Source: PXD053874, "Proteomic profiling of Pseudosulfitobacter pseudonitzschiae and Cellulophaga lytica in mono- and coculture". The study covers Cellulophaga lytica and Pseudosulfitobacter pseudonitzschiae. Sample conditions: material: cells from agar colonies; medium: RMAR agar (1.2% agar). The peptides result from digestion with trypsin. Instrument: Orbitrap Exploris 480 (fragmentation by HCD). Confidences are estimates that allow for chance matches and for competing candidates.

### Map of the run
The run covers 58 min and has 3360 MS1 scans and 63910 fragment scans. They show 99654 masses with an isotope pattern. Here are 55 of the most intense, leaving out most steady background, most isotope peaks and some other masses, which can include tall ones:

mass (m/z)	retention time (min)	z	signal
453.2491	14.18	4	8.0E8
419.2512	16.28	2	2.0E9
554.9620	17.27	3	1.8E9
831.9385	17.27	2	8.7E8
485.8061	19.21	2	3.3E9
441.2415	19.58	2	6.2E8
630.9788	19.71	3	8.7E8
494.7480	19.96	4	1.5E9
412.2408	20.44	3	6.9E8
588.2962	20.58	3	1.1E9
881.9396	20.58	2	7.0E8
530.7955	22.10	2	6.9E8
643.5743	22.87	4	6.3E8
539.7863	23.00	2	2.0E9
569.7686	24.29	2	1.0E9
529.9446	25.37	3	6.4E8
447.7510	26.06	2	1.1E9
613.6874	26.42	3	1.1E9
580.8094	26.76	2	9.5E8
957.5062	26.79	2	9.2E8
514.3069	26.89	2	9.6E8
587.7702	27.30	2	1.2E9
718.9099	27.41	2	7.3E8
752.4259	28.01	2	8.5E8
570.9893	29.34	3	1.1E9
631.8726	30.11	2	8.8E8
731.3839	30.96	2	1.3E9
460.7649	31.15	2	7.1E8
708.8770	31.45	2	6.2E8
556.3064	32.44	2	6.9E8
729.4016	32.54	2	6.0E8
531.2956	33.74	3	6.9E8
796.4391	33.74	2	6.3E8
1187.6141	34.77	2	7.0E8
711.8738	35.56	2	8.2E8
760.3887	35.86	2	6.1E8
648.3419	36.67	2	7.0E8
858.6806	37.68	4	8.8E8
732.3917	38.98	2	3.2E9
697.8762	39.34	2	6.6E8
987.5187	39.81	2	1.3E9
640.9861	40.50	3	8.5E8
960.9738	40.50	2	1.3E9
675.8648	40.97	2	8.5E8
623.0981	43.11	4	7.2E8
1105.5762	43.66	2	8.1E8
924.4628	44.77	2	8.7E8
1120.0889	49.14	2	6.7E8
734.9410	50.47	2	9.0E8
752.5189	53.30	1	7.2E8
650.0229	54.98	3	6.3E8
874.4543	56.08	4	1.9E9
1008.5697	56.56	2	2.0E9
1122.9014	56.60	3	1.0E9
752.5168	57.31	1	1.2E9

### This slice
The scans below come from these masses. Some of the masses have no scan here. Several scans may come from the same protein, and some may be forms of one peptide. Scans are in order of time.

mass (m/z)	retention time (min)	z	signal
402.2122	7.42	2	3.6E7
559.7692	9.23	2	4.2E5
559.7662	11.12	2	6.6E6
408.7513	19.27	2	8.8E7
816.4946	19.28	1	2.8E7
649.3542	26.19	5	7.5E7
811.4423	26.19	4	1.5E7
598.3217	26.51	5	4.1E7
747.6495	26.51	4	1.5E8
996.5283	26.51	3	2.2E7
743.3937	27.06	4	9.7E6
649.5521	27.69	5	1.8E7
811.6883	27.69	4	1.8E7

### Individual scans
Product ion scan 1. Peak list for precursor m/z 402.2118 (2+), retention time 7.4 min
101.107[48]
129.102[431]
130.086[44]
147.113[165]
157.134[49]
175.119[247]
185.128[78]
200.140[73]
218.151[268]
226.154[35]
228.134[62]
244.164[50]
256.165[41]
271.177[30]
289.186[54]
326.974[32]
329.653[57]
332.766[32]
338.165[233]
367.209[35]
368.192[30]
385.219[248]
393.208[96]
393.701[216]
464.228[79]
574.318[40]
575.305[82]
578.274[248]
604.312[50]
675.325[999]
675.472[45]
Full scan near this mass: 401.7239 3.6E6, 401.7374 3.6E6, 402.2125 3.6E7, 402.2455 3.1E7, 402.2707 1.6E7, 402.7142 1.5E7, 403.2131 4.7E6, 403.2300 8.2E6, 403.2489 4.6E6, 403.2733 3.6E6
Assignments: y1 +R = 175.119, y4 +SAM = 464.228, y5 +N = 578.274, y6 +P = 675.325, y6++ = 338.165, b2 +KP = 226.154, y6-NH3++ = 329.653, a1 = 101.107, precursor-H2O++ = 393.208, precursor-NH3++ = 393.701
Rank 1: KPNSAMR (confidence 0.90)

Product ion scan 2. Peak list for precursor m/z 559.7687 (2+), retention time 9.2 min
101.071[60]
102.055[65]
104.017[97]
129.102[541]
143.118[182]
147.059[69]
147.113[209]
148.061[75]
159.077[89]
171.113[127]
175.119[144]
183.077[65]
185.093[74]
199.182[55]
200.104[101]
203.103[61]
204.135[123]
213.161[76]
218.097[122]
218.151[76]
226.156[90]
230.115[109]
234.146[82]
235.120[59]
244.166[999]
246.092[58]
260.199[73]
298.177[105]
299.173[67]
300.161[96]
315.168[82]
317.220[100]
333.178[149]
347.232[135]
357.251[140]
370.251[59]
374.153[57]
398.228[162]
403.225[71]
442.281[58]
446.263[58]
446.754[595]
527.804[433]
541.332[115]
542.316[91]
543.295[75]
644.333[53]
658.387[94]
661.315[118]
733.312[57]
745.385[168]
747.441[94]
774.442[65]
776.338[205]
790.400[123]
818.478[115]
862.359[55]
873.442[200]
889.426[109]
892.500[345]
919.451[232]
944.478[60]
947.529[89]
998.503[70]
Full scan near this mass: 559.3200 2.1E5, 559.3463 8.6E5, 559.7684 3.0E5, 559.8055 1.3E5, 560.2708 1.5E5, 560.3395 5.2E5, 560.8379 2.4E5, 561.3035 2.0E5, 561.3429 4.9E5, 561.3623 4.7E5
Assignments: y1 +R = 175.119, y5 = 661.315, y6 +D = 776.338, y7 +L = 889.426, b2 +SA = 159.077, b3 +A = 230.115, imm(Q) = 101.071
Rank 1: SAALDSC[+71.0371]PQR (confidence 0.90)

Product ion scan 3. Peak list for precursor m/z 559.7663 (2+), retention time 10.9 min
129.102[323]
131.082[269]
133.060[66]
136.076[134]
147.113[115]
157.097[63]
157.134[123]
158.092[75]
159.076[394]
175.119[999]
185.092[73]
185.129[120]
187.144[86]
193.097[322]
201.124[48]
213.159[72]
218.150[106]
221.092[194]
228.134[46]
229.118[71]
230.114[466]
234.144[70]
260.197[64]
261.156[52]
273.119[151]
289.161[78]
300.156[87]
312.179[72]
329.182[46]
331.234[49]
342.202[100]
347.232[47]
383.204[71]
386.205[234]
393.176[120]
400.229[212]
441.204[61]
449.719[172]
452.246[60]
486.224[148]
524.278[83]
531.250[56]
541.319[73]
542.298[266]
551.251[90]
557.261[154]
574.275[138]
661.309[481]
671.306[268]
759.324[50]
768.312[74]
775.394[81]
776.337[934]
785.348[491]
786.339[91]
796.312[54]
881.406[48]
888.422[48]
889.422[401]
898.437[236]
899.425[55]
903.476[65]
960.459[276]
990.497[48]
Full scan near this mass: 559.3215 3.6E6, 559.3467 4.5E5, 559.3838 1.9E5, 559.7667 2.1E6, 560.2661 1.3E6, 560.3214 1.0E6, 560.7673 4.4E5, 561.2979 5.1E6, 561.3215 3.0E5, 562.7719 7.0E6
Same precursor as scan 2, but 2 min later. The peaks in common include that scan's b2, b3, y1, y5, y6 and y7.
Assignments: y1 +R = 175.119, y3 +PQ = 400.229, y4 +C[+71.0371] = 574.275, y5 +S = 661.309, y6 +D = 776.337, y7 +L = 889.422, y8 +A = 960.459, b2 +SA = 159.076, b3 +A = 230.114, y1-NH3 = 158.092, y3-NH3 = 383.204, a2 = 131.082, precursor-NH3++ = 551.251, internal AL-CO = 157.134, internal AL = 185.129, internal LD-CO = 201.124, internal LD = 229.118, internal ALD = 300.156
Rank 1: SAALDSC[+71.0371]PQR (confidence 0.90)

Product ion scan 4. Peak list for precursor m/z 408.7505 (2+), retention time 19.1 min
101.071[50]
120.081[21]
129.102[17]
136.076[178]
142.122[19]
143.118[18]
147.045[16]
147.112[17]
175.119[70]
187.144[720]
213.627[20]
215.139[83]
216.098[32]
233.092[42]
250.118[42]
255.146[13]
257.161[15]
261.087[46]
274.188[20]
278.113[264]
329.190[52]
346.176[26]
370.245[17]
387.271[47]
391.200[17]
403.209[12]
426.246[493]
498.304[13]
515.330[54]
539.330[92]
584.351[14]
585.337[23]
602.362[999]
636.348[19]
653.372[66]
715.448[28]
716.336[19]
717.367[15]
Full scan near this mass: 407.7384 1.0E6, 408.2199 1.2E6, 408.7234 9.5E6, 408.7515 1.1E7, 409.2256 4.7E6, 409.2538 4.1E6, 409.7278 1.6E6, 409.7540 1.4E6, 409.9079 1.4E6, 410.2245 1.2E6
Assignments: y1 +R = 175.119, y2 +V = 274.188, y3 +L = 387.271, y4 +Q = 515.330, y5 +S = 602.362, y6 +I = 715.448, b2 +TI = 215.139, y2-NH3 = 257.161, y3-NH3 = 370.245, y4-NH3 = 498.304, y5-H2O = 584.351, y5-NH3 = 585.337, a2 = 187.144, internal SQ = 216.098, imm(Q) = 101.071
Rank 1: TISQLVR (confidence 0.99)

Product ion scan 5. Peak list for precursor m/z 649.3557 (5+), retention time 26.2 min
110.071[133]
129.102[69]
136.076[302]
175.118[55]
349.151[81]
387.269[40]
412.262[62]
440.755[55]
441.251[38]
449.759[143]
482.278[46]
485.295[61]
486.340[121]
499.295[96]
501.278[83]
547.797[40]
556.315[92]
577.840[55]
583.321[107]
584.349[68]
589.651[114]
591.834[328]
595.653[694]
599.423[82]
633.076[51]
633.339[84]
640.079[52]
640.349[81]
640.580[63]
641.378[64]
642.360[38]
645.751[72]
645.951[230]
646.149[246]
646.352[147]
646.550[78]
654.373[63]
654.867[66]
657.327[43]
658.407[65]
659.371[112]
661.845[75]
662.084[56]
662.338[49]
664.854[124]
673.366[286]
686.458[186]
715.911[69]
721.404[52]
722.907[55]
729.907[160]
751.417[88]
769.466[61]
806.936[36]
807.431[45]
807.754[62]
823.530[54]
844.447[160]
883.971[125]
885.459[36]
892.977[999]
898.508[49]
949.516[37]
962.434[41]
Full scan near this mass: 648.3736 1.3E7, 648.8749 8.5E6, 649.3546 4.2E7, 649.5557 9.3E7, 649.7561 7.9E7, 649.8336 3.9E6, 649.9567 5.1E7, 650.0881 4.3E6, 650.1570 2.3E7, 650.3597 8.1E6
Assignments: y1 +R = 175.118, y3 +LV = 387.269, y4 +V = 486.340, y5 +I = 599.423, y6 +S = 686.458, y7++ +H = 412.262, y11++ = 654.373, y12++ +H = 722.907, y12+++ = 482.278, y13++ +G = 751.417, y13+++ = 501.278, y15++ +GE = 844.447, y16++ +P = 892.977, y16+++ = 595.653, y17++ +I = 949.516, y17+++ = 633.339, b5 = 584.349, b6 +G = 641.378, b7 +K = 769.466, b8 +E = 898.508, b8++ = 449.759, b9++ +V = 499.295, b10++ +N = 556.315, b11++ +A = 591.834, b12++ +Y = 673.366, b13++ +I = 729.907, b15++ +PG = 806.936, y16-H2O++ = 883.971, b8-H2O++ = 440.755, b8-NH3++ = 441.251, b10-NH3++ = 547.797, b11-NH3++ = 583.321, b12-NH3++ = 664.854, b13-NH3++ = 721.404, precursor-H2O^5 = 645.751, precursor-NH3^5 = 645.951, internal NAY = 349.151, imm(H) = 110.071, imm(Y) = 136.076, precursor-NH3^5 M+1 = 646.149, precursor-NH3^5 M+2 = 646.352, precursor-NH3^5 M+3 = 646.550, b15++ M+1 = 807.431
Rank 1: VRLTNGKEVNAYIPGEGHNLQEHSIVLVR (confidence 0.99)

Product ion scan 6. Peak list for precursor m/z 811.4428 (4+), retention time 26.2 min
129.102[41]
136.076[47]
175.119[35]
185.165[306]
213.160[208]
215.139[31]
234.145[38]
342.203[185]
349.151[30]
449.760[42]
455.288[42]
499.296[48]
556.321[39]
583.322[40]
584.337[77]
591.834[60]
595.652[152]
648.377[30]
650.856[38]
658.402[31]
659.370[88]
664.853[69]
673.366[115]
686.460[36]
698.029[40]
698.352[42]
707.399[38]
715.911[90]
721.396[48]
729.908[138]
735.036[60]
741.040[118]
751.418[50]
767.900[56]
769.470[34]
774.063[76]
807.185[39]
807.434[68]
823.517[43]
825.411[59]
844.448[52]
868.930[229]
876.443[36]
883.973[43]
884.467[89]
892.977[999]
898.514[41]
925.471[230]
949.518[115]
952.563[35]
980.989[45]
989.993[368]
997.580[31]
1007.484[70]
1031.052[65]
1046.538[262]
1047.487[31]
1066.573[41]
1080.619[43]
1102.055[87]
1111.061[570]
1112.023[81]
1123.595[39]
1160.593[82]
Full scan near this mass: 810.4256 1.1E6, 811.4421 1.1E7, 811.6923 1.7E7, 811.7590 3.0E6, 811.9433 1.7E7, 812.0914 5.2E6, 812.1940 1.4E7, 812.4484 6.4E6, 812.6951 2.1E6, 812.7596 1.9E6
The same neutral mass as scan 5, in a different charge state and at about the same time. Recurring here: that scan's b13++, y1, y6, y13++, y15++, y16++, y16+++ and y17++.
Assignments: y1 +R = 175.119, y6 = 686.460, y7 +H = 823.517, y8 +E = 952.563, y9 +Q = 1080.619, y13++ = 751.418, y15++ +GE = 844.448, y16++ +P = 892.977, y16+++ = 595.652, y17++ +I = 949.518, y18++ +Y = 1031.052, y19++ +A = 1066.573, y20++ +N = 1123.595, b7 = 769.470, b8 +E = 898.514, b8++ = 449.760, b9 +V = 997.580, b9++ = 499.296, b10++ +N = 556.321, b11++ +A = 591.834, b12++ +Y = 673.366, b13++ +I = 729.908, y14-NH3++ = 807.434, y16-H2O++ = 883.973, y16-NH3++ = 884.467, b11-NH3++ = 583.322, b12-NH3++ = 664.853, b13-NH3++ = 721.396, precursor-NH3++++ = 807.185, internal LT = 215.139, internal NAY = 349.151, imm(Y) = 136.076
Rank 1: VRLTNGKEVNAYIPGEGHNLQEHSIVLVR (confidence 0.99)
Probably mixed in: IVEIELSDAEKAKMQESAAGVSK (3+, m/z 811.75): b2 = 213.160, y2 = 234.145, b3 = 342.203, b4 = 455.288, y9 = 876.443, y10 = 1007.484

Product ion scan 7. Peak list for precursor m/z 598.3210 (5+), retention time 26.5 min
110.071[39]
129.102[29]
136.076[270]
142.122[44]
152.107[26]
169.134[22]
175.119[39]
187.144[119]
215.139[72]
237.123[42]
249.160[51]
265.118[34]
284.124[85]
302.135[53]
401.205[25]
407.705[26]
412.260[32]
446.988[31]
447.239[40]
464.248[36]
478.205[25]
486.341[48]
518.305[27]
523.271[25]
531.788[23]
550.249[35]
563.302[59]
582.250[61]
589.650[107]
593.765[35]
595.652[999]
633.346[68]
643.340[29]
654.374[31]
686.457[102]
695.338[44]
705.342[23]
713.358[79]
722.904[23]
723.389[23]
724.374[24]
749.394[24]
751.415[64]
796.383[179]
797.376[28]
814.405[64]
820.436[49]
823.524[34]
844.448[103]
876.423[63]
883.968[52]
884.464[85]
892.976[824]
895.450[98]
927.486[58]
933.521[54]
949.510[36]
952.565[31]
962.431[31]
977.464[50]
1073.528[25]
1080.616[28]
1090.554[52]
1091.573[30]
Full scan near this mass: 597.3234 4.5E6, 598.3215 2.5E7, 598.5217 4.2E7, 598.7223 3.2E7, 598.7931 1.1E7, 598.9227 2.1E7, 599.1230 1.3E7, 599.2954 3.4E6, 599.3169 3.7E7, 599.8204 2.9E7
Compared with scan 6, the neutral mass is about 255.17 Da lighter. The peaks in common include scan 6's y6, y8, y9, y13++, y15++, y16++, y16+++ and y17++. Shifted by that mass, divided by the ion's charge: that scan's b8 to 643.340 (b6 here), b11++ to 464.248 (b9++ here).
Assignments: y1 +R = 175.119, y4 +VLV = 486.341, y6 +SI = 686.457, y7++ +H = 412.260, y8 +E = 952.565, y9 +Q = 1080.616, y11++ +NL = 654.374, y12++ +H = 722.904, y13++ +G = 751.415, y15++ +GE = 844.448, y15+++ = 563.302, y16++ +P = 892.976, y16+++ = 595.652, y17++ +I = 949.510, y17+++ = 633.346, y20+++ +NAY = 749.394, b2 +LT = 215.139, b6 = 643.340, b9 +VNA = 927.486, b9++ = 464.248, b10 +Y = 1090.554, y16-H2O++ = 883.968, y16-NH3++ = 884.464, b10-NH3 = 1073.528, a2 = 187.144, internal PGE = 284.124, internal PGEGH = 478.205, imm(H) = 110.071, imm(Y) = 136.076
Rank 1: LTNGKEVNAYIPGEGHNLQEHSIVLVR (confidence 0.99)

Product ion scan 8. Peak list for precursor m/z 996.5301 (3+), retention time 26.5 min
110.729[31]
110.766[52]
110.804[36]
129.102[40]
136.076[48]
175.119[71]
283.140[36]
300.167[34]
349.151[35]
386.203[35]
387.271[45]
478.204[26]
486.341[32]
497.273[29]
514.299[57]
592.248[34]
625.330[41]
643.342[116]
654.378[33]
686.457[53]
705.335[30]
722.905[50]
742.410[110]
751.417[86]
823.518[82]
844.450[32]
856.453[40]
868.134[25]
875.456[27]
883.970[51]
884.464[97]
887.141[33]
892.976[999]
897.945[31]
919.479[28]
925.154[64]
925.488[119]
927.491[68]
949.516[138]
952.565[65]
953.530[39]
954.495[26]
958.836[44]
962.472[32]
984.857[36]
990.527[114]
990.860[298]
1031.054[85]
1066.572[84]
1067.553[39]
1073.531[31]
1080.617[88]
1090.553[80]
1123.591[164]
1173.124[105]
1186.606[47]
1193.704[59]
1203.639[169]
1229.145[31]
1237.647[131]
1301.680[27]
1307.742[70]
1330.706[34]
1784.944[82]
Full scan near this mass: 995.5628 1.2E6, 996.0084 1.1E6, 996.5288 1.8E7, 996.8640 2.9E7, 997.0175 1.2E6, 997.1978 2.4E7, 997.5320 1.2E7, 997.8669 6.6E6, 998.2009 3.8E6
The same neutral mass as scan 7, at another charge and at about the same time. Recurring here: scan 7's y8, y9, y11++, y12++, y13++, y15++, y16++ and y17++.
Assignments: y1 +R = 175.119, y3 +LV = 387.271, y4 +V = 486.341, y6 +SI = 686.457, y7 +H = 823.518, y8 +E = 952.565, y9 +Q = 1080.617, y10 +L = 1193.704, y11 +N = 1307.742, y11++ = 654.378, y12++ +H = 722.905, y13++ +G = 751.417, y15++ +GE = 844.450, y16 +P = 1784.944, y16++ = 892.976, y17++ +I = 949.516, y18++ +Y = 1031.054, y19++ +A = 1066.572, y20++ +N = 1123.591, y21++ +V = 1173.124, y22++ +E = 1237.647, y24+++ +GK = 887.141, y25+++ +N = 925.154, y26+++ +T = 958.836, b4 = 386.203, b5 +K = 514.299, b6 +E = 643.342, b7 +V = 742.410, b8 +N = 856.453, b9 +A = 927.491, b10 +Y = 1090.553, b11 +I = 1203.639, b17++ = 897.945, b18++ +L = 954.495, y16-H2O++ = 883.970, y16-NH3++ = 884.464, b5-NH3 = 497.273, b6-H2O = 625.330, b10-NH3 = 1073.531, b11-NH3 = 1186.606, precursor-H2O+++ = 990.527, precursor-NH3+++ = 990.860, internal NGK = 300.167, internal NAY = 349.151, internal PGEGH = 478.204, internal PGEGHN = 592.248, imm(Y) = 136.076, y25+++ M+1 = 925.488
Rank 1: LTNGKEVNAYIPGEGHNLQEHSIVLVR (confidence 0.99)

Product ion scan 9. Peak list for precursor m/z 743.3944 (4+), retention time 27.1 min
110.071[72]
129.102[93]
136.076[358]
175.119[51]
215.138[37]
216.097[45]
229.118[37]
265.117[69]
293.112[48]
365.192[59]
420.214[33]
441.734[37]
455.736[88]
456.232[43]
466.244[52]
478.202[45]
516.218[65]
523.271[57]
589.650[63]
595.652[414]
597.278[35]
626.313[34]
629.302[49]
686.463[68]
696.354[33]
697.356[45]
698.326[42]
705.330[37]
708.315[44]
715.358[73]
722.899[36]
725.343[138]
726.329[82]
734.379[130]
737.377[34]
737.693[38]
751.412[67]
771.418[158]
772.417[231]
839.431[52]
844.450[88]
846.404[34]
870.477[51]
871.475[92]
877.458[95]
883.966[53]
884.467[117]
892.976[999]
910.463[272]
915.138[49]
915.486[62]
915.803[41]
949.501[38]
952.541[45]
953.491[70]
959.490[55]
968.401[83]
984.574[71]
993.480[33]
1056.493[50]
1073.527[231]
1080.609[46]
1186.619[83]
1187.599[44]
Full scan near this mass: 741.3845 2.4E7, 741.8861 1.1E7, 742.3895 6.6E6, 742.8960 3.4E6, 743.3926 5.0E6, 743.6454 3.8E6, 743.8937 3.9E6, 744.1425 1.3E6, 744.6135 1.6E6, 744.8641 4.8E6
Relative to scan 8, the neutral mass is about 17.02 Da lighter. Shared peaks include that scan's y1, y6, y9, y12++, y13++, y15++, y16++ and y17++. Shifted by that mass: that scan's b6 to 626.313, b8 to 839.431, b9 to 910.463, b10 to 1073.527, b11 to 1186.619.
Assignments: y1 +R = 175.119, y6 = 686.463, y8 +EH = 952.541, y9 +Q = 1080.609, y12++ +HNL = 722.899, y13++ +G = 751.412, y15++ +GE = 844.450, y16++ +P = 892.976, y16+++ = 595.652, y17++ +I = 949.501, b2 +LT = 215.138, b6 = 626.313, b8 +VN = 839.431, b8++ = 420.214, b9 +A = 910.463, b9++ = 455.736, b10 +Y = 1073.527, b11 +I = 1186.619, y16-H2O++ = 883.966, y16-NH3++ = 884.467, b10-NH3 = 1056.493, internal EV = 229.118, internal HNL = 365.192, internal PGEGH = 478.202, imm(H) = 110.071, imm(Y) = 136.076
Rank 1: LTN[Ammonia-loss]GKEVNAYIPGEGHNLQEHSIVLVR (confidence 0.50) / LTNGKEVN[Ammonia-loss]AYIPGEGHNLQEHSIVLVR (confidence 0.20)
Same sequence; the site is what is uncertain.

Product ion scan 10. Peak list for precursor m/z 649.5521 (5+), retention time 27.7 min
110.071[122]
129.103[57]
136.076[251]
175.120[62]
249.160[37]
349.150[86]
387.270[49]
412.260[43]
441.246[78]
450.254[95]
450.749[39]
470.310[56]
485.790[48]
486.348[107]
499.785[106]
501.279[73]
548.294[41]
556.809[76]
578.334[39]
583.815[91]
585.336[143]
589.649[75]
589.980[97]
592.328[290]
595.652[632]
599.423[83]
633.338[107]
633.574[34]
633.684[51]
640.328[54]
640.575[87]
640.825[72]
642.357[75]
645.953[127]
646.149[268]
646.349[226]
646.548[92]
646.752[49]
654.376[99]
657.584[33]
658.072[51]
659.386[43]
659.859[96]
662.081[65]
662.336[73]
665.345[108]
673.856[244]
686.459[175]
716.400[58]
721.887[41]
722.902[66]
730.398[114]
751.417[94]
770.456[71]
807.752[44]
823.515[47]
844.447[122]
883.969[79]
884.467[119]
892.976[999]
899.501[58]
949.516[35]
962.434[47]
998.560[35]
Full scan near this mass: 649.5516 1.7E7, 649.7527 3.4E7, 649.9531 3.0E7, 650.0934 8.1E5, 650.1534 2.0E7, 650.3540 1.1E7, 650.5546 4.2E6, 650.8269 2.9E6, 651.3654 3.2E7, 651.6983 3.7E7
Compared with scan 5, this peptide measures about 0.98 Da heavier. The peaks in common include that scan's y12++, y13++, y13+++, y15++, y16++, y16+++, y17++ and y17+++. Moved by the same mass, divided by the ion's charge: scan 5's b5 to 585.336, b6 to 642.357, b7 to 770.456, b8 to 899.501, b8++ to 450.254.
Assignments: y1 +R = 175.120, y3 +LV = 387.270, y4 +V = 486.348, y5 +I = 599.423, y6 +S = 686.459, y7 +H = 823.515, y7++ = 412.260, y11++ = 654.376, y12++ +H = 722.902, y13++ +G = 751.417, y13+++ = 501.279, y15++ +GE = 844.447, y16++ +P = 892.976, y16+++ = 595.652, y17++ +I = 949.516, y17+++ = 633.338, b4 = 470.310, b5 +N[Deamidated] = 585.336, b6 +G = 642.357, b7 +K = 770.456, b8 +E = 899.501, b8++ = 450.254, b9 +V = 998.560, b9++ = 499.785, b10++ +N = 556.809, b11++ +A = 592.328, b12++ +Y = 673.856, b13++ +I = 730.398, b22+++ = 807.752, y16-H2O++ = 883.969, y16-NH3++ = 884.467, b8-H2O++ = 441.246, b10-NH3++ = 548.294, b11-NH3++ = 583.815, b12-NH3++ = 665.345, b13-NH3++ = 721.887, precursor-H2O^5 = 645.953, precursor-NH3^5 = 646.149, internal NAY = 349.150, imm(H) = 110.071, imm(Y) = 136.076, precursor-NH3^5 M+1 = 646.349, precursor-NH3^5 M+2 = 646.548, precursor-NH3^5 M+3 = 646.752
Rank 1: VRLTN[Deamidated]GKEVNAYIPGEGHNLQEHSIVLVR (confidence 0.98)

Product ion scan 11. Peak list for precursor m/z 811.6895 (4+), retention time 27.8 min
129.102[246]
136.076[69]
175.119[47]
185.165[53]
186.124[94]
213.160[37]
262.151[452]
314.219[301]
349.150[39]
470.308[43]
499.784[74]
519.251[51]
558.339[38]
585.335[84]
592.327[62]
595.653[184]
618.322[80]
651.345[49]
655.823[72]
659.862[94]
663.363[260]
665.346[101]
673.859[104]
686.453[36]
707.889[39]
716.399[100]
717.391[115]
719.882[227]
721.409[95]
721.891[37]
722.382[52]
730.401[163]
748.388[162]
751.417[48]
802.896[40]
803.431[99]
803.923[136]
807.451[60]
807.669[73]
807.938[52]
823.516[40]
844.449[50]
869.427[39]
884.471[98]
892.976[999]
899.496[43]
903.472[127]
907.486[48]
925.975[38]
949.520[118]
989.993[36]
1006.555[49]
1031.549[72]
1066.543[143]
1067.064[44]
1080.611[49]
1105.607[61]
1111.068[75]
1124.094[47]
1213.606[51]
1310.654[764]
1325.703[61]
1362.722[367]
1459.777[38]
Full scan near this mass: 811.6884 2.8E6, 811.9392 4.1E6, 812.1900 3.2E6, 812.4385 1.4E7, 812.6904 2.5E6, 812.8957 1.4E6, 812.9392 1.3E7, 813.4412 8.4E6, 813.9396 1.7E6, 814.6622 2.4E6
Same neutral mass as scan 10, at another charge and at about the same time. Shared peaks include that scan's y1, y6, y7, y13++, y15++, y16++, y16+++ and y17++.
Assignments: y1 +R = 175.119, y6 = 686.453, y7 +H = 823.516, y9 +QE = 1080.611, y13++ = 751.417, y15++ +GE = 844.449, y16++ +P = 892.976, y16+++ = 595.653, y17++ +I = 949.520, b4 = 470.308, b5 +N[Deamidated] = 585.335, b8 +GKE = 899.496, b9++ +V = 499.784, b11++ +NA = 592.327, b12++ +Y = 673.859, b13 +I = 1459.777, b13++ = 730.401, y16-NH3++ = 884.471, b12-NH3++ = 665.346, b13-NH3++ = 721.891, internal NAY = 349.150, imm(Y) = 136.076
Rank 1: VRLTN[Deamidated]GKEVNAYIPGEGHNLQEHSIVLVR (confidence 0.98)

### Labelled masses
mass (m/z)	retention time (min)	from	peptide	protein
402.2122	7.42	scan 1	KPNSAMR	rpsL
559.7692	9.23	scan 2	SAALDSC[+71.0371]PQR	rpsL
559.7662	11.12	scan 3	SAALDSC[+71.0371]PQR	rpsL
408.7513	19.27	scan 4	TISQLVR	rpsL
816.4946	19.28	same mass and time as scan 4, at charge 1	TISQLVR	rpsL
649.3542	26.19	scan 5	VRLTNGKEVNAYIPGEGHNLQEHSIVLVR	rpsL
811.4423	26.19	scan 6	VRLTNGKEVNAYIPGEGHNLQEHSIVLVR	rpsL
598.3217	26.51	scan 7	LTNGKEVNAYIPGEGHNLQEHSIVLVR	rpsL
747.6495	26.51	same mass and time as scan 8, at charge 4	LTNGKEVNAYIPGEGHNLQEHSIVLVR	rpsL
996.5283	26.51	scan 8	LTNGKEVNAYIPGEGHNLQEHSIVLVR	rpsL
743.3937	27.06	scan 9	LTN[Ammonia-loss]GKEVNAYIPGEGHNLQEHSIVLVR (uncertain)	rpsL, if the peptide is right
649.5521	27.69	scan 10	VRLTN[Deamidated]GKEVNAYIPGEGHNLQEHSIVLVR	rpsL
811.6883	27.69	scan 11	VRLTN[Deamidated]GKEVNAYIPGEGHNLQEHSIVLVR	rpsL

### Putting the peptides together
- Scans 1, 2, 3, 4, 5, 6, 7, 8, 10 and 11: 5 peptides of Small ribosomal subunit protein uS12 (rpsL, F0REY8). These scans cover residues 3-9, 21-30, 44-50 and 55-83 of its 124 residues. Scan 9 may belong here too.